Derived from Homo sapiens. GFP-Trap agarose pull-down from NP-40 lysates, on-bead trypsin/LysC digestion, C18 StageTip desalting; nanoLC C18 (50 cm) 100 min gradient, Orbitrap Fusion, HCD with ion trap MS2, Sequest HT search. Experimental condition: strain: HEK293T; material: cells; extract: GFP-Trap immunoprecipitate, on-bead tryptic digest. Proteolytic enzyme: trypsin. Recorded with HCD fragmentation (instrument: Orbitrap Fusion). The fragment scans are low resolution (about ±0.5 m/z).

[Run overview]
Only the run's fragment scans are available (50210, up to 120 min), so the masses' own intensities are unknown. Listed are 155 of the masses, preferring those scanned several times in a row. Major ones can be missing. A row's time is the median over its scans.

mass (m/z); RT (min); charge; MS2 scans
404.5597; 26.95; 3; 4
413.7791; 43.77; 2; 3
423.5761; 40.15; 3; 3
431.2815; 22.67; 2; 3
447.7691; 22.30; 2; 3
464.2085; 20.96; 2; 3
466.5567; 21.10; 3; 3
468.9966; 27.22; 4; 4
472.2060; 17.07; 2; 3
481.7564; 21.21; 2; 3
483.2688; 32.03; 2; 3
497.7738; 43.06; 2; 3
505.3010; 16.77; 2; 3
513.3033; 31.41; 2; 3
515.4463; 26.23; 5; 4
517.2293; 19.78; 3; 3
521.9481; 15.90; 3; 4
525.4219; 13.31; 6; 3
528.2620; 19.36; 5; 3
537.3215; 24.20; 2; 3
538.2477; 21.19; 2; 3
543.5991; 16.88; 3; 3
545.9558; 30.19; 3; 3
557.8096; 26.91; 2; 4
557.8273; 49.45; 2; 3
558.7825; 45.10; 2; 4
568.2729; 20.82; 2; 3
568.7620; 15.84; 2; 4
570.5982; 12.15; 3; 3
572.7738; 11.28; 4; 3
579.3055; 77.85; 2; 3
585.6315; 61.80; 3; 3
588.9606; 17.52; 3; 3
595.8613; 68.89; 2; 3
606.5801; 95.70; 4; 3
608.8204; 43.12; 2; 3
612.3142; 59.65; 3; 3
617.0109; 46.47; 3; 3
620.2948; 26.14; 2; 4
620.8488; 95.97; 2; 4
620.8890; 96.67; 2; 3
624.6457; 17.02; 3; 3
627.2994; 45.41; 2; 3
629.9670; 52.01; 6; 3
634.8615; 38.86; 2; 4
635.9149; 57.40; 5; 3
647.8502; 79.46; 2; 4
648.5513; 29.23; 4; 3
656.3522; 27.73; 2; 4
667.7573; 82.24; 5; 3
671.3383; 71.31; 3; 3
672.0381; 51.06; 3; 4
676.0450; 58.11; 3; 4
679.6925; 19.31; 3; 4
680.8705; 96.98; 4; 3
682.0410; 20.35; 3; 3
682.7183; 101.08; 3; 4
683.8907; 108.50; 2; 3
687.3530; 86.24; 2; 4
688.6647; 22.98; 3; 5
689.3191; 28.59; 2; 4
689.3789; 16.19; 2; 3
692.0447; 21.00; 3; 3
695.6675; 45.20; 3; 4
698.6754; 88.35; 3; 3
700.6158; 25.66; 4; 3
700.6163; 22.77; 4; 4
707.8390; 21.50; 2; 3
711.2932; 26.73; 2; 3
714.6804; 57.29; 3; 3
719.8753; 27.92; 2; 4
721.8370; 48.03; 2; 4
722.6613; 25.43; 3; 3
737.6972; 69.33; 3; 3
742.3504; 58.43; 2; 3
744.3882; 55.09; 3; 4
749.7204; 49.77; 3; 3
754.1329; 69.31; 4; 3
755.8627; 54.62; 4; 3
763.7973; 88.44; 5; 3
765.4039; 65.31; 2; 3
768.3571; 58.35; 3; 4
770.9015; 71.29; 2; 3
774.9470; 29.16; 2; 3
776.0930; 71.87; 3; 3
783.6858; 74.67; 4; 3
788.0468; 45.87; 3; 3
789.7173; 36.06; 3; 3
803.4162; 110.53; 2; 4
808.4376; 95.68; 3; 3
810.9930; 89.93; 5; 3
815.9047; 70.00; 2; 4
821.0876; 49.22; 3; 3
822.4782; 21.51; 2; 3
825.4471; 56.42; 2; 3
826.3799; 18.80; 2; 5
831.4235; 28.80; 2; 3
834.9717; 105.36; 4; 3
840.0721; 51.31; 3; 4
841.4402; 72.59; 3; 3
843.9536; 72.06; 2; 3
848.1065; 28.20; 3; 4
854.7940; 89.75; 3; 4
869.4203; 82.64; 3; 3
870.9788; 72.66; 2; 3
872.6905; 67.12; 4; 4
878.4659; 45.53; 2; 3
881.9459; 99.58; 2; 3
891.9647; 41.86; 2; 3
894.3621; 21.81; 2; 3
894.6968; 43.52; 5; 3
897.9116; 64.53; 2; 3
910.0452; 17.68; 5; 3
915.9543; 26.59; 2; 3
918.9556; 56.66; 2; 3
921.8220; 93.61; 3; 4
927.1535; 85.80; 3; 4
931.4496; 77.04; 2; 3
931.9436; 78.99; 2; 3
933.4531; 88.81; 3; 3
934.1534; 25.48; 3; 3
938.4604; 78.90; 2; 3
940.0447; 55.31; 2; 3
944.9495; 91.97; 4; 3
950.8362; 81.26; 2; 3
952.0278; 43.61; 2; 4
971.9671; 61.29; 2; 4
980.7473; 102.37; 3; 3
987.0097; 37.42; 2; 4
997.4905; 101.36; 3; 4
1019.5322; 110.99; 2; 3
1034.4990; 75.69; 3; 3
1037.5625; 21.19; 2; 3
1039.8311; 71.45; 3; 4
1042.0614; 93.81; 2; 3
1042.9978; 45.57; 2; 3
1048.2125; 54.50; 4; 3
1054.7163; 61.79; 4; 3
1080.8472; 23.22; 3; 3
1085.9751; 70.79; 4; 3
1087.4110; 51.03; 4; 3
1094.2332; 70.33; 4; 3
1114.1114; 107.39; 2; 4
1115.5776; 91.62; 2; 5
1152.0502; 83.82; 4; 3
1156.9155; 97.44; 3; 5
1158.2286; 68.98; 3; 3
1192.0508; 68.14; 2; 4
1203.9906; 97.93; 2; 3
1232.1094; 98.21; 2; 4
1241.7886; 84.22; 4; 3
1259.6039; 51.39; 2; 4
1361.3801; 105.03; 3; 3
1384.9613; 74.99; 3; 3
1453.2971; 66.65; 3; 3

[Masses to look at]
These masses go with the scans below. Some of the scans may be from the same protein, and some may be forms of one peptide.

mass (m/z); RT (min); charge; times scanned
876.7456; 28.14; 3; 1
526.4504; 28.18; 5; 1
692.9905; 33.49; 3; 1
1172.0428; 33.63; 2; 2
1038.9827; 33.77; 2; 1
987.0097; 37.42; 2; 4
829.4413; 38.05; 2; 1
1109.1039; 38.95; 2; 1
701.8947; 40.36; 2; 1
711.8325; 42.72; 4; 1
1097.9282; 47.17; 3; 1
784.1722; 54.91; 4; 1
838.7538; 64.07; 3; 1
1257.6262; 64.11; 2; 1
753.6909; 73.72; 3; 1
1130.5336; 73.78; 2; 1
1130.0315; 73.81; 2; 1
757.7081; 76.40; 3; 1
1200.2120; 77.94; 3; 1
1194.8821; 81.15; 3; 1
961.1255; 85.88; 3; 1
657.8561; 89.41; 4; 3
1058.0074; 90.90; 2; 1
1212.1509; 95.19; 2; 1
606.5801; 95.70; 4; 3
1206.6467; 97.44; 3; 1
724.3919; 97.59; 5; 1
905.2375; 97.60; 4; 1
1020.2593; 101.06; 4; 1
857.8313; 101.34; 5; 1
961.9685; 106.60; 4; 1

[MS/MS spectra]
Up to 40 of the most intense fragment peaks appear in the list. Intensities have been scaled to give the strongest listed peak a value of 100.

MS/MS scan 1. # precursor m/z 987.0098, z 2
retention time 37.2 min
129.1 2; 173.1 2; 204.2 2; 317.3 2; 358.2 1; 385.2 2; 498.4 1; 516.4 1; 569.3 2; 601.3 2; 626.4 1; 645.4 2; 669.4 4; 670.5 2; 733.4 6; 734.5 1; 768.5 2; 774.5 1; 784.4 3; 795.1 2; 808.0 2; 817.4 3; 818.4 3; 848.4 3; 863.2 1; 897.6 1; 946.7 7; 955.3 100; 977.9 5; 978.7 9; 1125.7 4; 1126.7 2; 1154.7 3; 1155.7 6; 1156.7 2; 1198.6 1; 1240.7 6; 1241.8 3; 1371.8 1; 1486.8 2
Peak labels:
733.4: y6
848.4: y7 +D
385.2: b4
498.4: b5 +I
569.3: b6 +A
768.5: b8 +KA
897.6: b9 +E
1125.7: b11 +LD
1240.7: b12 +D
784.4: b15-H2O(2+)
669.4: a7
977.9: p-H2O(2+)
734.5: y6 M+1
1126.7: b11 M+1
1241.8: b12 M+1
Best candidate: ALAEIAKAELDDTPM[Oxidation]RGR
Match confidence: 0.90
Source protein: Splicing factor, proline- and glutamine-rich (SFPQ, P23246)

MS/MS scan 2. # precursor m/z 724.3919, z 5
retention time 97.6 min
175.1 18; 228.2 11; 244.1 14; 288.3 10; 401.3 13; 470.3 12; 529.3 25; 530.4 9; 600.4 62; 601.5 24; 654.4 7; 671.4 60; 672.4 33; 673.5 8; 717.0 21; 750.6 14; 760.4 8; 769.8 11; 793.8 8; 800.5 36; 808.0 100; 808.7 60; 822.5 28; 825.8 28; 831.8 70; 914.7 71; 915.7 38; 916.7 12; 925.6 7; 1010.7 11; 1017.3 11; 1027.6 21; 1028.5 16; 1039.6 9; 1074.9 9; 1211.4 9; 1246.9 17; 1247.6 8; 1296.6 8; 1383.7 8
Peak labels:
175.1: y1 +R
288.3: y2 +L
401.3: y3 +I
529.3: y4 +Q
600.4: y5 +A
671.4: y6 +A
800.5: y7 +E
914.7: y8 +N
1027.6: y9 +L
470.3: b9(2+)
1017.3: b19(2+)
1074.9: b20(2+) +D
717.0: b20(3+)
750.6: b21(3+) +T
769.8: b22(3+) +G
1211.4: b23(2+) +D
808.0: b23(3+)
1246.9: b24(2+) +A
831.8: b24(3+)
1296.6: b25(2+) +V
1010.7: y9-NH3 or a10
530.4: y4 M+1
601.5: y5 M+1
915.7: y8 M+1
1028.5: y9 M+1
Best candidate: ANQTKEGLPVALDKHILGFDTGDAVLNEAAQILR
Match confidence: 0.99
Source protein: RNA transcription, translation and transport factor protein (RTRAF, Q9Y224)

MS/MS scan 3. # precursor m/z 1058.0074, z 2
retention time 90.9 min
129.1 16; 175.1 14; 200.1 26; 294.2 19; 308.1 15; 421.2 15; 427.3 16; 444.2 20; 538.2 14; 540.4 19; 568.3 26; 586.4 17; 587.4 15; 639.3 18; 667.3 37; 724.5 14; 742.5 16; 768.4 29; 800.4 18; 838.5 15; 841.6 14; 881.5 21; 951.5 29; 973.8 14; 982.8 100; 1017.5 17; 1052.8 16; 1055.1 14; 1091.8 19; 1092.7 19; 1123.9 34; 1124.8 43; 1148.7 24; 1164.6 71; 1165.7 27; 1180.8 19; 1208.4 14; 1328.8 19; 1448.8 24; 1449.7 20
Peak labels:
294.2: y2 +FK
538.2: y4 +DE
768.4: y6 +TE
881.5: y7 +I
1164.6: y10 +PAD
982.8: y17(2+)
308.1: b2 +C[Trioxidation]R
421.2: b3 +L
568.3: b4 +F
724.5: b6 +VG
838.5: b7 +N
951.5: b8 +L
129.1: y1-H2O
973.8: y17-H2O(2+)
540.4: a4
639.3: a5 or y11(2+)
667.3: y5 or b5
1448.8: b13 or y13
1165.7: y10 M+1
Best candidate: C[Trioxidation]RLFVGNLPADITEDEFK
Match confidence: 0.85
Source protein: Splicing factor, proline- and glutamine-rich (SFPQ, P23246)

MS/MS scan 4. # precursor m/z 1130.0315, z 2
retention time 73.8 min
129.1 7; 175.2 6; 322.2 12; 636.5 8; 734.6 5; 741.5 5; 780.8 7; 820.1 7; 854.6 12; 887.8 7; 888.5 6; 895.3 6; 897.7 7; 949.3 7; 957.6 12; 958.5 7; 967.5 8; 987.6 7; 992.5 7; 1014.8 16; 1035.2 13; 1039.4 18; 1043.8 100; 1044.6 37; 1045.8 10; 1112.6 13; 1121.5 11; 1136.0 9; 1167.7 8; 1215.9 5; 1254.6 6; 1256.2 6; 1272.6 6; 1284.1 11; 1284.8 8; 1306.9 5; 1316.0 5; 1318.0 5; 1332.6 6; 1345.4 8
Peak labels:
895.3: y14(2+)
992.5: b17(2+)
129.1: y1-H2O
1039.4: b10-NH3
1167.7: b11-H2O
Best candidate: APSLTNDEVEEFRAYFNEK
Match confidence: 0.90
Source protein: Probable ATP-dependent RNA helicase DDX10 (DDX10, Q13206)

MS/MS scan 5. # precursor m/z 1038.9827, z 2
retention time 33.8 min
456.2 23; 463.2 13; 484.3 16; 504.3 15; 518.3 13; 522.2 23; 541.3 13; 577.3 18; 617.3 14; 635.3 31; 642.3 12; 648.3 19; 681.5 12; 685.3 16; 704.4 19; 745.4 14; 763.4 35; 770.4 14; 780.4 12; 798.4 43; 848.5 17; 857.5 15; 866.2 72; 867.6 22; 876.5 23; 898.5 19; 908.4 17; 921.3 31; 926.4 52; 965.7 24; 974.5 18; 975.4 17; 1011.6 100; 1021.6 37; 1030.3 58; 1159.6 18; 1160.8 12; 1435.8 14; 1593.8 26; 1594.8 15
Peak labels:
617.3: y4
704.4: y5 +S
867.6: y6 +Y
1159.6: y8 +YE
1435.8: y10 +FE
1593.8: y12 +GT
866.2: y13(2+) +H
965.7: y15(2+) +AQ
484.3: b4
541.3: b5 +G
642.3: b6 +T
456.2: a4
1030.3: p-H2O(2+)
1160.8: y8 M+1
1594.8: y12 M+1
Best candidate: FAQHGTFEYEYSQRWK
Match confidence: 0.99
Source protein: Splicing factor, proline- and glutamine-rich (SFPQ, P23246)

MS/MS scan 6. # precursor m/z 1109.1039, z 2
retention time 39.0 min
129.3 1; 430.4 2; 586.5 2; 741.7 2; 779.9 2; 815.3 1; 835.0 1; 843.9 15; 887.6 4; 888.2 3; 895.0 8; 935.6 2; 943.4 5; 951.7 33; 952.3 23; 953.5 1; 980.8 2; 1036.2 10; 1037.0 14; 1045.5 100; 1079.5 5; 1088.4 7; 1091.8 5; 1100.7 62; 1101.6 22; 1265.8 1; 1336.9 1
Peak labels:
430.4: y4
586.5: y5 +R
843.9: y15(2+)
951.7: y17(2+) +SE
935.6: b9
895.0: b16(2+)
1036.2: b19(2+) +PGE
129.3: y1-H2O
Best candidate: ISDSEGFKANLSLLRRPGEK
Match confidence: 0.90
Source protein: Splicing factor, proline- and glutamine-rich (SFPQ, P23246)

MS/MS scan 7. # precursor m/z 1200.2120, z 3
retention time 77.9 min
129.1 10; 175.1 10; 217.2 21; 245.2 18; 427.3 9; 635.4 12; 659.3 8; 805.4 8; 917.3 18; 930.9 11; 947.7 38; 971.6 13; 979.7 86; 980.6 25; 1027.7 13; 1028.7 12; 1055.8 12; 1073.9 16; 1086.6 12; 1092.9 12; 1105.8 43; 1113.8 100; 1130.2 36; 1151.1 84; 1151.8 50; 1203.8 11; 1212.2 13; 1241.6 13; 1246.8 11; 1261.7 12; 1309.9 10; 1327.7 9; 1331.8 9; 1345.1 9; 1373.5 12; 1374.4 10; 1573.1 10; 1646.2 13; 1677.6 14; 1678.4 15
Peak labels:
175.1: y1 +R
930.9: y17(2+)
979.7: y18(2+) +P
1105.8: y21(2+) +PGV
1086.6: y33(3+)
1677.6: y34(2+) +P
1151.1: y35(3+) +P
245.2: b2 +FP
805.4: y6-H2O
947.7: y27-H2O(3+)
1241.6: b27-H2O(2+)
217.2: a2
427.3: a4 or b10(2+)
1373.5: y12 or y26(2+)
Best candidate: FPPLGGGGGIGYEANPGVPPATMSGSMMGSDM[Oxidation]RTER at M+1
Match confidence: 0.15
Lower-ranked matches: FPPLGGGGGIGYEANPGVPPATMSGSMM[Oxidation]GSDMRTER at M+1 - 0.15; FPPLGGGGGIGYEANPGVPPATMSGSM[Oxidation]MGSDMRTER at M+1 - 0.10; FPPLGGGGGIGYEANPGVPPATM[Oxidation]SGSMMGSDMRTER at M+1 - 0.10
Source protein: Splicing factor, proline- and glutamine-rich (SFPQ, P23246), if the peptide is right

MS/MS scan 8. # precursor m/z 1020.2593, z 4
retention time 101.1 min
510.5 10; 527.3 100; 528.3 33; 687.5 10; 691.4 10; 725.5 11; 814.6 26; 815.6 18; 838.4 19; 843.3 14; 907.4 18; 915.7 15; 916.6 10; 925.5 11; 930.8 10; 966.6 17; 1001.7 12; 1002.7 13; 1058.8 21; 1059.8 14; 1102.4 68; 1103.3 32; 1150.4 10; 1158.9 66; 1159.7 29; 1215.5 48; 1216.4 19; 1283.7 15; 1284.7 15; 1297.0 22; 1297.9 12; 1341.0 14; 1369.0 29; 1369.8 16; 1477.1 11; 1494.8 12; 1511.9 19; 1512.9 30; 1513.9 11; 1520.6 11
Peak labels:
814.6: y7
966.6: y16(2+)
1102.4: y19(2+) +SNA
1158.9: y20(2+) +L
1215.5: y21(2+) +L
1369.0: y24(2+) +GSY
1477.1: y26(2+) +SE
1520.6: y27(2+) +S
725.5: b8
838.4: b9 +L
925.5: b10 +S
1511.9: y27-H2O(2+)
907.4: b10-H2O or y24-H2O(3+)
1341.0: y23(2+) or y37(3+)
Best candidate: GHADSVTGLSLSSEGSYLLSNAMDN[Deamidated]TVRVWDVRPFAPK
Match confidence: 0.20
Lower-ranked matches: GHADSVTGLSLSSEGSYLLSNAMDNTVRVWDVRPFAPK at M+1 - 0.15
Source protein: U5 small nuclear ribonucleoprotein 40 kDa protein (SNRNP40, Q96DI7), if the peptide is right

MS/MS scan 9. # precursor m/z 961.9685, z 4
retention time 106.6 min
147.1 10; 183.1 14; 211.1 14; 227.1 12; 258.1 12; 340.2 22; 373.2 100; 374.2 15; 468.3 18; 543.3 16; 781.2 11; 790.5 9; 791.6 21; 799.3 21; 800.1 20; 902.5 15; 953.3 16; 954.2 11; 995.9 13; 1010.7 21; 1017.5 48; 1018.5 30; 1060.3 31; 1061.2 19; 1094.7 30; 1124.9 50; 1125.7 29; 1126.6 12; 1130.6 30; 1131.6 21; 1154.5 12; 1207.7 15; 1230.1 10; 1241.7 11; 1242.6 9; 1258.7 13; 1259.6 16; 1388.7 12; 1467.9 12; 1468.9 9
Peak labels:
147.1: y1 +K
373.2: y3 +PE
543.3: y5 +GL
902.5: y8 +DED
1017.5: y9 +D
1130.6: y10 +L
1258.7: y11 +Q
799.3: y14(2+) +PLE
781.2: b5
1154.5: b8 +FLL
1060.3: b17(2+)
1124.9: b18(2+) +E
1230.1: b20(2+) +PL
258.1: y2-H2O
1241.7: y11-NH3
468.3: a2 or y4-H2O
1010.7: b16(2+) or y18-H2O(2+)
374.2: y3 M+1
1018.5: y9 M+1
1131.6: y10 M+1
1242.6: y11-NH3 M+1
Best candidate: C[Glutathione]SEGVFLLTTTPRPVIVEPLEQLDDEDGLPEK
Match confidence: 0.35
Source protein: Splicing factor, proline- and glutamine-rich (SFPQ, P23246), if the peptide is right

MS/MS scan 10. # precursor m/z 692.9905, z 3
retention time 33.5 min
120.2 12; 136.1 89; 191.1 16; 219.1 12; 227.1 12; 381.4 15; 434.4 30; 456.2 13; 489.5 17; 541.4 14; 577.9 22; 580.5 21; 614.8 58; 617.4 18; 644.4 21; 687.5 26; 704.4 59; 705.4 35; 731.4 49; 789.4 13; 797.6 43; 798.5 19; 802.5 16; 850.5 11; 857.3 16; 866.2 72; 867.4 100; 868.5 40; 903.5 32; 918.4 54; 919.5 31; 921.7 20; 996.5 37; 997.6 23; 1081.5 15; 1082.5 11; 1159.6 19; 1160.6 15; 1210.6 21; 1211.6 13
Same neutral mass as scan 5, at another charge and at about the same time. Recurring here: that scan's y4, y5, y6, y8 and y13(2+).
Peak labels:
489.5: y3 +RWK
617.4: y4 +Q
704.4: y5 +S
867.4: y6 +Y
434.4: y6(2+)
996.5: y7 +E
1159.6: y8 +Y
580.5: y8(2+)
797.6: y12(2+)
866.2: y13(2+) +H
577.9: y13(3+)
219.1: b2 +FA
789.4: b7
918.4: b8 +E
1081.5: b9 +Y
1210.6: b10 +E
850.5: y6-NH3
191.1: a2
456.2: a4
541.4: b5 or b9(2+)
644.4: y15(3+) or b15(3+)
120.2: imm. F
136.1: imm. Y
705.4: y5 M+1
868.5: y6 M+1
919.5: b8 M+1
997.6: y7 M+1
1082.5: b9 M+1
1160.6: y8 M+1
1211.6: b10 M+1
Best candidate: FAQHGTFEYEYSQRWK
Match confidence: 0.99
Source protein: Splicing factor, proline- and glutamine-rich (SFPQ, P23246)

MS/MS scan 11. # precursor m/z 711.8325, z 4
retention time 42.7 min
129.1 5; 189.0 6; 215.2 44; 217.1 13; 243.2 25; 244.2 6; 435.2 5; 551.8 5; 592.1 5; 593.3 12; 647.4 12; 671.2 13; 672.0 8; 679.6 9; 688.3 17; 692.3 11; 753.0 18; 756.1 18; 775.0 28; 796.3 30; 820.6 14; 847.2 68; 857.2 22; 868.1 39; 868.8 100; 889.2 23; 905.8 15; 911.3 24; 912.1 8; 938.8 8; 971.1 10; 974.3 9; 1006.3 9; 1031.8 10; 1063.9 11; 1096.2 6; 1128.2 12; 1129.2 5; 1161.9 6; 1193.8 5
Peak labels:
435.2: y3 +LM[Oxidation]R
756.1: y12(2+)
820.6: y13(2+) +E
889.2: y14(2+) +H
593.3: y14(3+)
647.4: y15(3+) +Y
1063.9: y17(2+) +DA
1128.2: y18(2+) +E
1193.8: y19(2+) +M
796.3: y19(3+)
868.1: y21(3+) +SE
911.3: y22(3+) +E
243.2: b2 +LE
215.2: a2
671.2: y16(3+) or b17(3+)
1006.3: y16(2+) or b17(2+)
Best candidate: LESEMEDAYHEHQANLLRQDLM[Oxidation]R
Match confidence: 0.99
Source protein: Splicing factor, proline- and glutamine-rich (SFPQ, P23246)

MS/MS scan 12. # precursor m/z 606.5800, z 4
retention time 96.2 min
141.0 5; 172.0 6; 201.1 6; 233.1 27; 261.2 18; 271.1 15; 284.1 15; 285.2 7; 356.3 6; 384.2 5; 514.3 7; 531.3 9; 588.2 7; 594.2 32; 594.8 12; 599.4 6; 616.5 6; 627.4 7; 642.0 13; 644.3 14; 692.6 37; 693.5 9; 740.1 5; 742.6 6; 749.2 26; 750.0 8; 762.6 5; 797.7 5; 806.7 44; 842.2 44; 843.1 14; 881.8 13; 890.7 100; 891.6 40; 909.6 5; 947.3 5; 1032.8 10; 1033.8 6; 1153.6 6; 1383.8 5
Peak labels:
762.6: y6
1153.6: y9 +DEF
642.0: y10(2+) +E
1383.8: y11 +T
692.6: y11(2+)
806.7: y13(2+) +DI
842.2: y14(2+) +A
890.7: y15(2+) +P
594.2: y15(3+)
947.3: y16(2+) +L
1032.8: y18(2+) +GN
261.2: b2 +LF
531.3: b5 +VGN
644.3: b6 +L
201.1: y2-NH3
740.1: y12-H2O(2+)
797.7: y13-H2O(2+)
514.3: b5-NH3
233.1: a2
749.2: y12(2+) or b14-H2O(2+)
881.8: y15-H2O(2+) or y15-NH3(2+)
Best candidate: LFVGNLPADITEDEFKRLFAK
Match confidence: 0.99
Source protein: Splicing factor, proline- and glutamine-rich (SFPQ, P23246)

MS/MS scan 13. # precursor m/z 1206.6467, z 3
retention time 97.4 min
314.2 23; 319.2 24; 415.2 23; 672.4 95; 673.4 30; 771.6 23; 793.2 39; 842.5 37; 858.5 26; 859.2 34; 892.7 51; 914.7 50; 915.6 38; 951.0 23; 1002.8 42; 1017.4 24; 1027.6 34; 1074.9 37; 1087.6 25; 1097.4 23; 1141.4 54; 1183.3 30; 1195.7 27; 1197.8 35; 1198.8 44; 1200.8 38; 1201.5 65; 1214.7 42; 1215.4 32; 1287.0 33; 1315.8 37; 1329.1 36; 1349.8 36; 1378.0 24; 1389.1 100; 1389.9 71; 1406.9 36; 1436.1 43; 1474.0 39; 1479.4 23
The same neutral mass as scan 2, at another charge and at about the same time. Recurring here: that scan's b19(2+), b20(2+), y8 and y9.
Peak labels:
914.7: y8
1027.6: y9 +L
1197.8: y11 +AV
1141.4: y21(2+)
1198.8: y22(2+) +D
1389.1: y26(2+)
1474.0: y28(2+) +GL
1183.3: y33(3+)
314.2: b3 +ANQ
415.2: b4 +T
672.4: b6 +KE
842.5: b8 +GL
858.5: b16(2+)
1017.4: b19(2+) +LGF
1074.9: b20(2+) +D
1200.8: p-H2O(3+)
673.4: b6 M+1
Best candidate: ANQTKEGLPVALDKHILGFDTGDAVLNEAAQILR
Match confidence: 0.90
Source protein: RNA transcription, translation and transport factor protein (RTRAF, Q9Y224)

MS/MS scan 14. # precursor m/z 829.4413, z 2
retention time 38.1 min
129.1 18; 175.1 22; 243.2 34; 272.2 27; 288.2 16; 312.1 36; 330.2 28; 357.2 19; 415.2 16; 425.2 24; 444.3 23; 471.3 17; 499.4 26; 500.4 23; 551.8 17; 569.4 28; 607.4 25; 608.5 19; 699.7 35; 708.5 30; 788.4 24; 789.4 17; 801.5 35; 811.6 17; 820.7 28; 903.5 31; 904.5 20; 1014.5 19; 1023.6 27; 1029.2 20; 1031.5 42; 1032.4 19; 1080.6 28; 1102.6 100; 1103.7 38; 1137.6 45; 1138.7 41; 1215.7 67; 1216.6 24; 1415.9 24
Peak labels:
175.1: y1 +R
788.4: y6
903.5: y7 +D
1031.5: y8 +Q
1102.6: y9 +A
551.8: y9(2+)
1215.7: y10 +L
1415.9: y12 +SI
708.5: y12(2+)
243.2: b2 +LE
330.2: b3 +S
1014.5: y8-NH3
699.7: y12-H2O(2+)
312.1: b3-H2O
425.2: b4-H2O
415.2: y3-NH3 or a4
820.7: p-H2O(2+)
904.5: y7 M+1
1032.4: y8 M+1
1103.7: y9 M+1
1216.6: y10 M+1
Best candidate: LESILAQDQDLKER
Match confidence: 0.99
Source protein: Probable ATP-dependent RNA helicase DDX10 (DDX10, Q13206)

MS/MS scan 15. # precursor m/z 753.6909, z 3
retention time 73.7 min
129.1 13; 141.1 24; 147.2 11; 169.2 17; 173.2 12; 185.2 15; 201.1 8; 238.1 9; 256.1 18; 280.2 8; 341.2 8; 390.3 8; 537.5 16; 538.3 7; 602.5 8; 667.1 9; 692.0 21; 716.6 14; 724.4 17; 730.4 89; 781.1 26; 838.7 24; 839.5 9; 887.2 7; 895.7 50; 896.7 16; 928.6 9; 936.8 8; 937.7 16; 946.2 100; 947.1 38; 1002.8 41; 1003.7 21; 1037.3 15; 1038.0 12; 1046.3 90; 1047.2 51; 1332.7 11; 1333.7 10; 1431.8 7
Peak labels:
147.2: y1 +K
390.3: y3 +NE
602.5: y9(2+)
1431.8: y11 +VE
716.6: y11(2+)
781.1: y12(2+) +E
838.7: y13(2+) +D
895.7: y14(2+) +N
946.2: y15(2+) +T
1002.8: y16(2+) +L
1046.3: y17(2+) +S
730.4: y18(3+) +P
169.2: b2 +AP
256.1: b3 +S
185.2: b4(2+) +L
887.2: y14-NH3(2+)
936.8: y15-H2O(2+)
238.1: b3-H2O
141.1: a2
667.1: y10(2+) or b12(2+)
692.0: y17-H2O(3+) or y17-NH3(3+)
724.4: y18-H2O(3+) or y18-NH3(3+)
1332.7: y10 or b12
Best candidate: APSLTNDEVEEFRAYFNEK
Match confidence: 0.99
Source protein: Probable ATP-dependent RNA helicase DDX10 (DDX10, Q13206)

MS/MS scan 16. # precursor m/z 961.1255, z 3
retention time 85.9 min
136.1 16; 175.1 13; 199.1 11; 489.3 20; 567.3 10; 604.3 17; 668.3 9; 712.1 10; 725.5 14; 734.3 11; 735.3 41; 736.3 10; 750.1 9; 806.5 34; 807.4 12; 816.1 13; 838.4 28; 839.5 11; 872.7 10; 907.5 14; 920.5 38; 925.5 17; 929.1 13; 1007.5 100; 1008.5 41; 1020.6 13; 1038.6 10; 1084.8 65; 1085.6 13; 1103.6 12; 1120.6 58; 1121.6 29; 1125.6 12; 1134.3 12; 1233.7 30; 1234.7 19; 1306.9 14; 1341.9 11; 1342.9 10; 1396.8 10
Peak labels:
175.1: y1 +R
489.3: y4 +NTV
604.3: y5 +D
735.3: y6 +M
806.5: y7 +A
920.5: y8 +N
1007.5: y9 +S
1120.6: y10 +L
1233.7: y11 +L
1396.8: y12 +Y
567.3: b6
668.3: b7 +T
725.5: b8 +G
838.4: b9 +L
925.5: b10 +S
1125.6: b12 +LS
1103.6: y10-NH3
907.5: b10-H2O
1020.6: b11-H2O
816.1: b17-H2O(2+)
872.7: b18-H2O(2+)
929.1: b19-H2O(2+)
1038.6: b11 or b21(2+)
136.1: imm. Y
736.3: y6 M+1
807.4: y7 M+1
839.5: b9 M+1
1008.5: y9 M+1
1121.6: y10 M+1
1234.7: y11 M+1
Best candidate: GHADSVTGLSLSSEGSYLLSNAMDNTVR
Match confidence: 0.99
Source protein: U5 small nuclear ribonucleoprotein 40 kDa protein (SNRNP40, Q96DI7)

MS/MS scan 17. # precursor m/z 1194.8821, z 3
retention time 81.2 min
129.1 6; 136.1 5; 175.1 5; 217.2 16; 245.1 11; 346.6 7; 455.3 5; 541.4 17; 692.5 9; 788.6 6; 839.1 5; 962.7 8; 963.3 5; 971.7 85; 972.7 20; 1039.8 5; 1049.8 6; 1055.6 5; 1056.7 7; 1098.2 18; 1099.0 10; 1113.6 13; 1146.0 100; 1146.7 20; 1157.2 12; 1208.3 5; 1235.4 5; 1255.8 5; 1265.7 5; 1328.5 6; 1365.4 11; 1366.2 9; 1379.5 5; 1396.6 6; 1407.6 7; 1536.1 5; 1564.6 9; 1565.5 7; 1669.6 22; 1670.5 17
Peak labels:
175.1: y1 +R
692.5: y5
346.6: y5(2+)
839.1: y15(2+)
971.7: y18(2+) +PPA
1049.8: y20(2+) +GV
1098.2: y21(2+) +P
1365.4: y26(2+)
1536.1: y31(2+)
1564.6: y32(2+) +G
1669.6: y34(2+) +PL
245.1: b2 +FP
455.3: b4 +PL
962.7: y18-H2O(2+)
1055.6: b12-H2O
217.2: a2
541.4: a6
1146.0: y35(3+) or y22-H2O(2+)
136.1: imm. Y
Best candidate: FPPLGGGGGIGYEANPGVPPATMSGSMMGSDMRTER at M+1
Match confidence: 0.80
Lower-ranked matches: FPPLGGGGGIGYEAN[Deamidated]PGVPPATMSGSMMGSDMRTER - 0.10
Source protein: Splicing factor, proline- and glutamine-rich (SFPQ, P23246)

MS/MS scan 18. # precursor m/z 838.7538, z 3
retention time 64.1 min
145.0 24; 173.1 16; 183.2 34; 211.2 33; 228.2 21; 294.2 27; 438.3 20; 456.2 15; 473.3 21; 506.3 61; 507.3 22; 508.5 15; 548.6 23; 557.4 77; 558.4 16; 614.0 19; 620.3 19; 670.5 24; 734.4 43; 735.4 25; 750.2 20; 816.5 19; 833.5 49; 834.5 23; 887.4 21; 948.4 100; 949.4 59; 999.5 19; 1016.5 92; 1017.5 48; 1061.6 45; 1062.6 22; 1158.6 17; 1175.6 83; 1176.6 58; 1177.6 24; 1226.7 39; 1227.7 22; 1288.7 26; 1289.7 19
Peak labels:
294.2: y2 +FK
506.3: y4 +PD
620.3: y5 +N
734.4: y6 +N
833.5: y7 +V
948.4: y8 +D
1061.6: y9 +L
1175.6: y10 +N
1288.7: y11 +I
750.2: y13(2+) +PL
173.1: b2 +TA
473.3: b5 +DNA
816.5: b8 +TKN
887.4: b9 +A
1016.5: b10 +E
557.4: b11(2+) +P
1226.7: b12 +L
614.0: b12(2+)
670.5: b13(2+) +I
1158.6: y10-NH3
456.2: b5-NH3
999.5: b10-NH3
548.6: b11-H2O(2+)
507.3: y4 M+1
735.4: y6 M+1
834.5: y7 M+1
949.4: y8 M+1
1017.5: b10 M+1
1062.6: y9 M+1
1176.6: y10 M+1
1227.7: b12 M+1
1289.7: y11 M+1
Best candidate: TADNATKNAEPLINLDVNNPDFK
Match confidence: 0.99
Source protein: RNA transcription, translation and transport factor protein (RTRAF, Q9Y224)

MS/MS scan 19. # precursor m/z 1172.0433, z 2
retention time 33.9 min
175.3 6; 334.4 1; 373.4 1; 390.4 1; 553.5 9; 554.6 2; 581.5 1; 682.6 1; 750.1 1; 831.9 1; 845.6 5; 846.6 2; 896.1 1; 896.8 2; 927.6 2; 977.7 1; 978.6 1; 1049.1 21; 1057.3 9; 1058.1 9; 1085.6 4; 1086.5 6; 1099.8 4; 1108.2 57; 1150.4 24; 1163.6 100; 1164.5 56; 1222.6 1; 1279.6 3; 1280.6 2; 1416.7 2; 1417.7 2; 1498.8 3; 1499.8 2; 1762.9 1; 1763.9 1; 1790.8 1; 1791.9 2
Peak labels:
175.3: y1 +R
390.4: y3 +SQ
845.6: y6 +YEY
1279.6: y10
1416.7: y11 +H
1057.3: y17(2+)
581.5: b5
927.6: b8 +FAQ
1498.8: b13
553.5: y4 or a5
846.6: y6 M+1
1280.6: y10 M+1
1417.7: y11 M+1
1499.8: b13 M+1
Best candidate: ETPPRFAQHGTFEYEYSQR
Match confidence: 0.99
Source protein: Splicing factor, proline- and glutamine-rich (SFPQ, P23246)

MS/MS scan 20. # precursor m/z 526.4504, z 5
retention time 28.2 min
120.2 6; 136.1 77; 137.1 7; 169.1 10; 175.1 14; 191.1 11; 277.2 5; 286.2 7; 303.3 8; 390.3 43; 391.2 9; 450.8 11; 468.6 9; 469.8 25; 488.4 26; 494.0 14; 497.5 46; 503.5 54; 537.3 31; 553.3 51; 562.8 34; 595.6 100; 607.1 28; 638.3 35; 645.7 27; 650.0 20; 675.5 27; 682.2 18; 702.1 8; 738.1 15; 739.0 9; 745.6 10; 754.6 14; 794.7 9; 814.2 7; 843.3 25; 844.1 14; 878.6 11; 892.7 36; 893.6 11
Peak labels:
175.1: y1 +R
303.3: y2 +Q
390.3: y3 +S
553.3: y4 +Y
277.2: y4(2+)
682.2: y5 +E
607.1: b10(2+)
675.5: b11(2+) +H
450.8: b11(3+)
469.8: b12(3+) +G
754.6: b13(2+) +T
503.5: b13(3+)
892.7: b15(2+) +FE
595.6: b15(3+)
650.0: b16(3+) +Y
745.6: b13-H2O(2+)
120.2: imm. F
136.1: imm. Y
391.2: y3 M+1
Best candidate: ERETPPRFAQHGTFEYEYSQR
Match confidence: 0.99
Source protein: Splicing factor, proline- and glutamine-rich (SFPQ, P23246)

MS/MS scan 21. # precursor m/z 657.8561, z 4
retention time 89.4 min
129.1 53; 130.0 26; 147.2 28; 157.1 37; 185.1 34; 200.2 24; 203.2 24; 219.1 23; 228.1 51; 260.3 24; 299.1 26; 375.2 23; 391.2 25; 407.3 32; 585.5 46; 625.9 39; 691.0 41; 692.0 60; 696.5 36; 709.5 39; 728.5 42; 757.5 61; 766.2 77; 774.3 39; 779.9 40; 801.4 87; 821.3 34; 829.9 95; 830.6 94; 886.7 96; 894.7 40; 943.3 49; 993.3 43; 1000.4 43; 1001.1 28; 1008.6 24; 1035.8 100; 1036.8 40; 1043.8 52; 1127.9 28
Peak labels:
147.2: y1 +K
260.3: y2 +L
391.2: y3 +M
709.5: y11(2+)
766.2: y12(2+) +I
829.9: y13(2+) +Q
886.7: y14(2+) +L
943.3: y15(2+) +L
1000.4: y16(2+) +N
1035.8: y17(2+) +A
691.0: y17(3+)
728.5: y18(3+) +L
1127.9: y19(2+) +A
801.4: y20(3+) +M[Oxidation]
129.1: b2 +AG
228.1: b3 +V
375.2: b4 +M[Oxidation]
200.2: a3
Best candidate: AGVM[Oxidation]ALANLLQIQRHDDYLVMLK
Match confidence: 0.99
Source protein: RNA transcription, translation and transport factor protein (RTRAF, Q9Y224)

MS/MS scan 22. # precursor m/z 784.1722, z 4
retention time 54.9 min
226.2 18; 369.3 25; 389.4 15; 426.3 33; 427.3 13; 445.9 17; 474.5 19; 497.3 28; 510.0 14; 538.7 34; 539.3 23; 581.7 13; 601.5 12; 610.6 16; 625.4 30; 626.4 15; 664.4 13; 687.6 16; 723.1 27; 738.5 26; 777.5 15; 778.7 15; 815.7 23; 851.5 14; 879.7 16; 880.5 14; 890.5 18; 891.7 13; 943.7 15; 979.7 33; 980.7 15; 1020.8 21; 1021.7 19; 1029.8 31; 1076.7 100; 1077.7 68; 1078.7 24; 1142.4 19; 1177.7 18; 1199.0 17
Peak labels:
369.3: y3 +PPR
426.3: y4 +G
497.3: y5 +A
625.4: y6 +Q
738.5: y7 +L
851.5: y8 +L
979.7: y10 +GA
1076.7: y11 +P
1177.7: y12 +T
664.4: b5
777.5: b6 +L
389.4: b6(2+)
890.5: b7 +L
445.9: b7(2+)
474.5: b8(2+) +G
510.0: b9(2+) +A
610.6: b12(2+) +GSG
687.6: b14(2+) +PG
723.1: b15(2+) +A
815.7: b17(2+) +GQ
879.7: b18(2+) +Q
943.7: b19(2+) +Q
1142.4: b24(2+)
1199.0: b25(2+) +L
538.7: b10(2+) or y11(2+)
1029.8: b21(2+) or y22(2+)
427.3: y4 M+1
626.4: y6 M+1
891.7: b7 M+1
980.7: y10 M+1
1077.7: y11 M+1
Best candidate: QRHELLLGAGSGPGAGQQQATPGALLQAGPPR
Match confidence: 0.98
Source protein: U5 small nuclear ribonucleoprotein 40 kDa protein (SNRNP40, Q96DI7)

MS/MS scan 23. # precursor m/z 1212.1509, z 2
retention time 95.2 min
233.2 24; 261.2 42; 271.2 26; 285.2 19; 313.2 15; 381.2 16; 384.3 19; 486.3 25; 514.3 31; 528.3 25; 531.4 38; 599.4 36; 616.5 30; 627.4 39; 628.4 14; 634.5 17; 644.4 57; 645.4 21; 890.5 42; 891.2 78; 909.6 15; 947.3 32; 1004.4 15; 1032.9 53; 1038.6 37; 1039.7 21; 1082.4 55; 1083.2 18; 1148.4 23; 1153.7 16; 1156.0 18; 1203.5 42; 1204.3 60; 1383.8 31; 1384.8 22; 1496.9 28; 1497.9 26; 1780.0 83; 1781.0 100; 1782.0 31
The same neutral mass as scan 12, at another charge. Shared peaks include scan 12's b2, b5, b6, y9, y11, y15(2+), y16(2+) and y18(2+).
Peak labels:
634.5: y5
909.6: y7 +FK
1038.6: y8 +E
1153.7: y9 +D
1383.8: y11 +TE
1496.9: y12 +I
1780.0: y15 +PAD
890.5: y15(2+)
947.3: y16(2+) +L
1004.4: y17(2+) +N
1032.9: y18(2+) +G
1082.4: y19(2+) +V
1156.0: y20(2+) +F
261.2: b2 +LF
531.4: b5 +VGN
644.4: b6 +L
514.3: b5-NH3
627.4: b6-NH3
233.2: a2
616.5: a6 or y5-H2O
1203.5: p-H2O(2+)
628.4: b6-NH3 M+1
645.4: b6 M+1
1039.7: y8 M+1
1384.8: y11 M+1
1497.9: y12 M+1
1781.0: y15 M+1
Best candidate: LFVGNLPADITEDEFKRLFAK
Match confidence: 0.99
Source protein: Splicing factor, proline- and glutamine-rich (SFPQ, P23246)

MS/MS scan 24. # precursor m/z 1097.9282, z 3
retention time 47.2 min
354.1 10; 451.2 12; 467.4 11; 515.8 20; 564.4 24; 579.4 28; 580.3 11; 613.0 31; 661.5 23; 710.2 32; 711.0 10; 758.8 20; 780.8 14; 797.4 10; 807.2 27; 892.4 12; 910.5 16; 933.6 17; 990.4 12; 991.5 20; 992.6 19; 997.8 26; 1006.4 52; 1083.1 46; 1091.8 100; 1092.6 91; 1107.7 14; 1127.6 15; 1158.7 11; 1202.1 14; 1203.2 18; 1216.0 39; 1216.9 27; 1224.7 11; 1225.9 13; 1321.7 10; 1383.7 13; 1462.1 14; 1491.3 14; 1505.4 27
Peak labels:
354.1: b5(2+)
933.6: b7 +LL
467.4: b7(2+)
1107.7: b22(2+)
Best candidate: RQRHELLLGAGSGPGAGQQQATPGALLQAGPPR at M+2
Match confidence: 0.40
Source protein: U5 small nuclear ribonucleoprotein 40 kDa protein (SNRNP40, Q96DI7), if the peptide is right

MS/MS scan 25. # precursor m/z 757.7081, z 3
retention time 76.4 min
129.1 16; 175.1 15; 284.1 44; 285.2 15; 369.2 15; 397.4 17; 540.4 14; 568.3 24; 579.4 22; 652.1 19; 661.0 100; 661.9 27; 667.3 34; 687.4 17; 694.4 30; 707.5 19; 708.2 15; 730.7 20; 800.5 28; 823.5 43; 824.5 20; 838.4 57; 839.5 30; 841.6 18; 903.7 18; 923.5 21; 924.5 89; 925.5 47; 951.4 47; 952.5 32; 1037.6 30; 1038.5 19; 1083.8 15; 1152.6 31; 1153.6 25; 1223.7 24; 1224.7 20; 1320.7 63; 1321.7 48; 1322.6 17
Compared with scan 3, the neutral mass is about 156.10 Da heavier. Recurring here: scan 3's b4, b7 and b8. Shifted by that mass: that scan's y4 to 694.4 (y5 here), y6 to 924.5 (y7 here), y7 to 1037.6 (y8 here), y10 to 1320.7 (y11 here).
Peak labels:
175.1: y1 +R
579.4: y4 +EFK
694.4: y5 +D
823.5: y6 +E
924.5: y7 +T
1037.6: y8 +I
1152.6: y9 +D
1223.7: y10 +A
1320.7: y11 +P
661.0: y11(2+)
707.5: y18(3+)
568.3: b4
667.3: b5 +V
838.4: b7 +GN
951.4: b8 +L
652.1: y11-H2O(2+)
540.4: a4
923.5: a8
824.5: y6 M+1
839.5: b7 M+1
925.5: y7 M+1
952.5: b8 M+1
1038.5: y8 M+1
1153.6: y9 M+1
1224.7: y10 M+1
1321.7: y11 M+1
Best candidate: C[Trioxidation]RLFVGNLPADITEDEFKR
Match confidence: 0.85
Source protein: Splicing factor, proline- and glutamine-rich (SFPQ, P23246)

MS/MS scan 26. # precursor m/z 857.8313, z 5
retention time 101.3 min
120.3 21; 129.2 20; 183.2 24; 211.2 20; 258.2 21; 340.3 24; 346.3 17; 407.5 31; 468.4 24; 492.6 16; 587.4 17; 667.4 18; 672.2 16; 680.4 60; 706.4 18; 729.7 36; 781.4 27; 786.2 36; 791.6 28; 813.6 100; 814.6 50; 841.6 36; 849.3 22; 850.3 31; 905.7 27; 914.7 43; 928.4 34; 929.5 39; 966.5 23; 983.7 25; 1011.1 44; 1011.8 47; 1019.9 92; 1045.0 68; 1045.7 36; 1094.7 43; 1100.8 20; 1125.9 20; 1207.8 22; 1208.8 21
Peak labels:
346.3: y3 +AQK
587.4: y5 +KL
813.6: y7 +PE
407.5: y7(2+)
983.7: y9 +GL
492.6: y9(2+)
672.2: y12(2+) +DED
786.2: y14(2+) +LD
850.3: y15(2+) +Q
914.7: y16(2+) +E
1019.9: y18(2+) +PL
680.4: y18(3+)
1045.0: y28(3+)
781.4: b5
928.4: b6 +F
129.2: y1-H2O
258.2: y2-NH3
966.5: y9-NH3
468.4: a2
729.7: y13(2+) or b11(2+)
120.3: imm. F
814.6: y7 M+1
Best candidate: C[Glutathione]SEGVFLLTTTPRPVIVEPLEQLDDEDGLPEKLAQK
Match confidence: 0.35
Source protein: Splicing factor, proline- and glutamine-rich (SFPQ, P23246), if the peptide is right

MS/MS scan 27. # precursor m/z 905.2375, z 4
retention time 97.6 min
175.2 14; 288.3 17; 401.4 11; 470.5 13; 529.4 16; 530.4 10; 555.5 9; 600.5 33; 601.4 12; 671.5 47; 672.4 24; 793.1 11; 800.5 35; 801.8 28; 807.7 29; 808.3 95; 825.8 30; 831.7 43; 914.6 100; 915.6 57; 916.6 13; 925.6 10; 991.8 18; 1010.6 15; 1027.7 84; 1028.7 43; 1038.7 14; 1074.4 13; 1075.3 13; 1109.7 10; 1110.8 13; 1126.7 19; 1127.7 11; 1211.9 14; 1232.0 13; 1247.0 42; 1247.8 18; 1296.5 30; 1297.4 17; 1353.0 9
The same neutral mass as scan 2, in a different charge state and at about the same time. Shared peaks include scan 2's y2, y3, y4, y5, y6, y7, y8 and y9.
Peak labels:
175.2: y1 +R
288.3: y2 +L
401.4: y3 +I
529.4: y4 +Q
600.5: y5 +A
671.5: y6 +A
800.5: y7 +E
914.6: y8 +N
1027.7: y9 +L
1126.7: y10 +V
470.5: b9(2+)
1038.7: b10 +V
555.5: b11(2+) +A
1247.0: b24(2+)
831.7: b24(3+)
1296.5: b25(2+) +V
1353.0: b26(2+) +L
1010.6: y9-NH3 or a10
1109.7: b11 or y10-NH3
601.4: y5 M+1
915.6: y8 M+1
1028.7: y9 M+1
1127.7: y10 M+1
Best candidate: ANQTKEGLPVALDKHILGFDTGDAVLNEAAQILR
Match confidence: 0.99
Source protein: RNA transcription, translation and transport factor protein (RTRAF, Q9Y224)

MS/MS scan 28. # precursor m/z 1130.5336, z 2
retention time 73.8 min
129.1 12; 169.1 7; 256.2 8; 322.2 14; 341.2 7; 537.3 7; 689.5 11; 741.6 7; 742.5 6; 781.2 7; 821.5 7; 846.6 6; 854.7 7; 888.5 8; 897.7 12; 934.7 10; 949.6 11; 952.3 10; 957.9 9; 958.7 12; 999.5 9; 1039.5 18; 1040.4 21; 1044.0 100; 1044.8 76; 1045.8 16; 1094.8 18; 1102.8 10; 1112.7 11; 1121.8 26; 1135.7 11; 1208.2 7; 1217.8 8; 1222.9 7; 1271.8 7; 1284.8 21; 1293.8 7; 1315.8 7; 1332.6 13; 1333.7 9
Peak labels:
537.3: y4
781.2: y12(2+)
1094.8: y18(2+)
169.1: b2 +AP
256.2: b3 +S
129.1: y1-H2O
1039.5: b10-NH3
341.2: a4
1332.6: y10 or b12
Best candidate: APSLTNDEVEEFRAYFNEK at M+1
Match confidence: 0.90
Source protein: Probable ATP-dependent RNA helicase DDX10 (DDX10, Q13206)

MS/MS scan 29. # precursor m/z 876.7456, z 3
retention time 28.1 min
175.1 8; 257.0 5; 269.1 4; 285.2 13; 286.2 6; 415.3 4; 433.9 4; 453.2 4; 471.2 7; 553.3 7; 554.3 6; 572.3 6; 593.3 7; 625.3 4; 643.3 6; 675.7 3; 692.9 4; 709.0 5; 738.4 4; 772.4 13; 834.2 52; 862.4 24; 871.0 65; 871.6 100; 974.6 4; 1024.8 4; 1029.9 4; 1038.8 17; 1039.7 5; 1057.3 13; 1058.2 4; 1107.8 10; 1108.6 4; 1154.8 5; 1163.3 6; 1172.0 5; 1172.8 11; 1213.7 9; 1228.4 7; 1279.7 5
Same neutral mass as scan 20, in a different charge state and at about the same time. The peaks in common include that scan's b11(2+), y1 and y4.
Peak labels:
175.1: y1 +R
553.3: y4 +YSQ
974.6: y7 +EYE
1279.7: y10 +GTF
709.0: y11(2+) +H
1057.3: y17(2+)
1107.8: y18(2+) +T
1172.0: y19(2+) +E
834.2: y20(3+) +R
415.3: b3 +ERE
433.9: b7(2+)
675.7: b11(2+)
1038.8: b17(2+)
285.2: y2-H2O
269.1: b2-NH3
871.0: p-H2O(3+)
Best candidate: ERETPPRFAQHGTFEYEYSQR
Match confidence: 0.99
Source protein: Splicing factor, proline- and glutamine-rich (SFPQ, P23246)

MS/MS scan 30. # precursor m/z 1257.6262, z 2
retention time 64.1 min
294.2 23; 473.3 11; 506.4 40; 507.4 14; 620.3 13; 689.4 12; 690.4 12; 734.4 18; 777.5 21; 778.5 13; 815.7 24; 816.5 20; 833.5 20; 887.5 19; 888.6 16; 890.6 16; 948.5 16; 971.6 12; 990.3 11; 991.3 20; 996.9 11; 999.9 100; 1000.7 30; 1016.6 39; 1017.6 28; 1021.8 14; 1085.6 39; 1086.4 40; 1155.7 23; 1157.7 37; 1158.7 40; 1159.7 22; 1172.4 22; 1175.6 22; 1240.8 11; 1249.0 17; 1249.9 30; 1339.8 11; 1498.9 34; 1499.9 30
Same neutral mass as scan 18, at another charge and at about the same time. The peaks in common include that scan's b10, y2, y4, y5, y6, y7, y8 and y10.
Peak labels:
294.2: y2 +FK
506.4: y4 +PD
620.3: y5 +N
734.4: y6 +N
833.5: y7 +V
948.5: y8 +D
1175.6: y10 +NL
1498.9: y13 +PLI
1021.8: y18(2+)
473.3: b5
887.5: b9
1016.6: b10 +E
1339.8: b13 +PLI
1085.6: a11
1249.0: p-H2O(2+)
507.4: y4 M+1
1017.6: b10 M+1
1499.9: y13 M+1
Best candidate: TADNATKNAEPLINLDVNNPDFK
Match confidence: 0.99
Source protein: RNA transcription, translation and transport factor protein (RTRAF, Q9Y224)

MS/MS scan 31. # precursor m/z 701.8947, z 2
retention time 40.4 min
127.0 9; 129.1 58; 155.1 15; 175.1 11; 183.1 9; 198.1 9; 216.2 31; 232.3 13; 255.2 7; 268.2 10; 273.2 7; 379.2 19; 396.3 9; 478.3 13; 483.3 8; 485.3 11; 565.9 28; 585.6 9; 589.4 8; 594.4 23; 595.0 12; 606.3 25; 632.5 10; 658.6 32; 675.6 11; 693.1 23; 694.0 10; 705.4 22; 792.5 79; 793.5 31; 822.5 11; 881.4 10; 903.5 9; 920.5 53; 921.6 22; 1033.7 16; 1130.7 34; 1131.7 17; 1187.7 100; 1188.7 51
Peak labels:
175.1: y1 +R
232.3: y2 +G
379.2: y3 +F
478.3: y4 +V
606.3: y5 +Q
705.4: y6 +V
792.5: y7 +S
920.5: y8 +Q
1033.7: y9 +L
1130.7: y10 +P
565.9: y10(2+)
1187.7: y11 +G
658.6: y12(2+) +K
216.2: b2 +SK
273.2: b3 +G
483.3: b5 +PL
589.4: y5-NH3
903.5: y8-NH3
585.6: y11-H2O(2+)
198.1: b2-H2O
255.2: b3-H2O
594.4: b6-NH3 or y11(2+)
693.1: p-H2O(2+)
793.5: y7 M+1
921.6: y8 M+1
1131.7: y10 M+1
1188.7: y11 M+1
Best candidate: SKGPLQSVQVFGR
Match confidence: 0.99
Source protein: Small ribosomal subunit protein uS9 (RPS16, P62249)

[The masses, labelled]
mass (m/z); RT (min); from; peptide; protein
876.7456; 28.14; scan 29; ERETPPRFAQHGTFEYEYSQR; SFPQ
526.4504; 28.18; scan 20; ERETPPRFAQHGTFEYEYSQR; SFPQ
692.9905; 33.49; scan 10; FAQHGTFEYEYSQRWK; SFPQ
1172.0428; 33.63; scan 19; ETPPRFAQHGTFEYEYSQR; SFPQ
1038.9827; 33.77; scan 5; FAQHGTFEYEYSQRWK; SFPQ
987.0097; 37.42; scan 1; ALAEIAKAELDDTPM[Oxidation]RGR; SFPQ
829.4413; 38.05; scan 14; LESILAQDQDLKER; DDX10
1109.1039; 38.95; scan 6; ISDSEGFKANLSLLRRPGEK; SFPQ
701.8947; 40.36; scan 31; SKGPLQSVQVFGR; RPS16
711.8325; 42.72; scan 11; LESEMEDAYHEHQANLLRQDLM[Oxidation]R; SFPQ
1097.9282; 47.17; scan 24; RQRHELLLGAGSGPGAGQQQATPGALLQAGPPR at M+2 (only a guess); SNRNP40, if the peptide is right
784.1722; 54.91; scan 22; QRHELLLGAGSGPGAGQQQATPGALLQAGPPR; SNRNP40
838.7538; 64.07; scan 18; TADNATKNAEPLINLDVNNPDFK; RTRAF
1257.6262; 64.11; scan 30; TADNATKNAEPLINLDVNNPDFK; RTRAF
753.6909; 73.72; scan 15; APSLTNDEVEEFRAYFNEK; DDX10
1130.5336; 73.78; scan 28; APSLTNDEVEEFRAYFNEK at M+1; DDX10
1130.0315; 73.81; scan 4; APSLTNDEVEEFRAYFNEK; DDX10
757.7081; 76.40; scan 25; C[Trioxidation]RLFVGNLPADITEDEFKR; SFPQ
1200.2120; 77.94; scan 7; FPPLGGGGGIGYEANPGVPPATMSGSMMGSDM[Oxidation]RTER at M+1 (only a guess); SFPQ, if the peptide is right
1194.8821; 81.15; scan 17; FPPLGGGGGIGYEANPGVPPATMSGSMMGSDMRTER at M+1 (uncertain); SFPQ
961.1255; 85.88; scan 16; GHADSVTGLSLSSEGSYLLSNAMDNTVR; SNRNP40
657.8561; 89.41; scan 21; AGVM[Oxidation]ALANLLQIQRHDDYLVMLK; RTRAF
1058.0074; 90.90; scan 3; C[Trioxidation]RLFVGNLPADITEDEFK; SFPQ
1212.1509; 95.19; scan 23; LFVGNLPADITEDEFKRLFAK; SFPQ
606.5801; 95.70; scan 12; LFVGNLPADITEDEFKRLFAK; SFPQ
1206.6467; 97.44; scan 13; ANQTKEGLPVALDKHILGFDTGDAVLNEAAQILR; RTRAF
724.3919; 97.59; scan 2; ANQTKEGLPVALDKHILGFDTGDAVLNEAAQILR; RTRAF
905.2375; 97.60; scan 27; ANQTKEGLPVALDKHILGFDTGDAVLNEAAQILR; RTRAF
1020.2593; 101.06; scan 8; GHADSVTGLSLSSEGSYLLSNAMDN[Deamidated]TVRVWDVRPFAPK (only a guess); SNRNP40, if the peptide is right
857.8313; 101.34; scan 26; C[Glutathione]SEGVFLLTTTPRPVIVEPLEQLDDEDGLPEKLAQK (only a guess); SFPQ, if the peptide is right
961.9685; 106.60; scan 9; C[Glutathione]SEGVFLLTTTPRPVIVEPLEQLDDEDGLPEK (only a guess); SFPQ, if the peptide is right

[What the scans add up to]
- Scans 1, 3, 5, 6, 10, 11, 12, 17, 19, 20, 23, 25 and 29: 10 peptides of Splicing factor, proline- and glutamine-rich (SFPQ, P23246). These scans cover residues 272-291, 297-319, 343-360, 473-495, 519-541 and 631-666 of its 707 residues. Scans 7, 9 and 26 may belong here too.
- Scans 2, 13, 18, 21, 27 and 30: 3 peptides of RNA transcription, translation and transport factor protein (RTRAF, Q9Y224). These scans cover residues 109-154 and 172-205 of its 244 residues.
- Scans 4, 14, 15 and 28: 2 peptides of Probable ATP-dependent RNA helicase DDX10 (DDX10, Q13206). These scans cover residues 454-467 and 537-555 of its 875 residues.
- Scans 16 and 22: 2 peptides of U5 small nuclear ribonucleoprotein 40 kDa protein (SNRNP40, Q96DI7). These scans cover residues 20-51 and 233-260 of its 357 residues. Scans 8 and 24 may belong here too.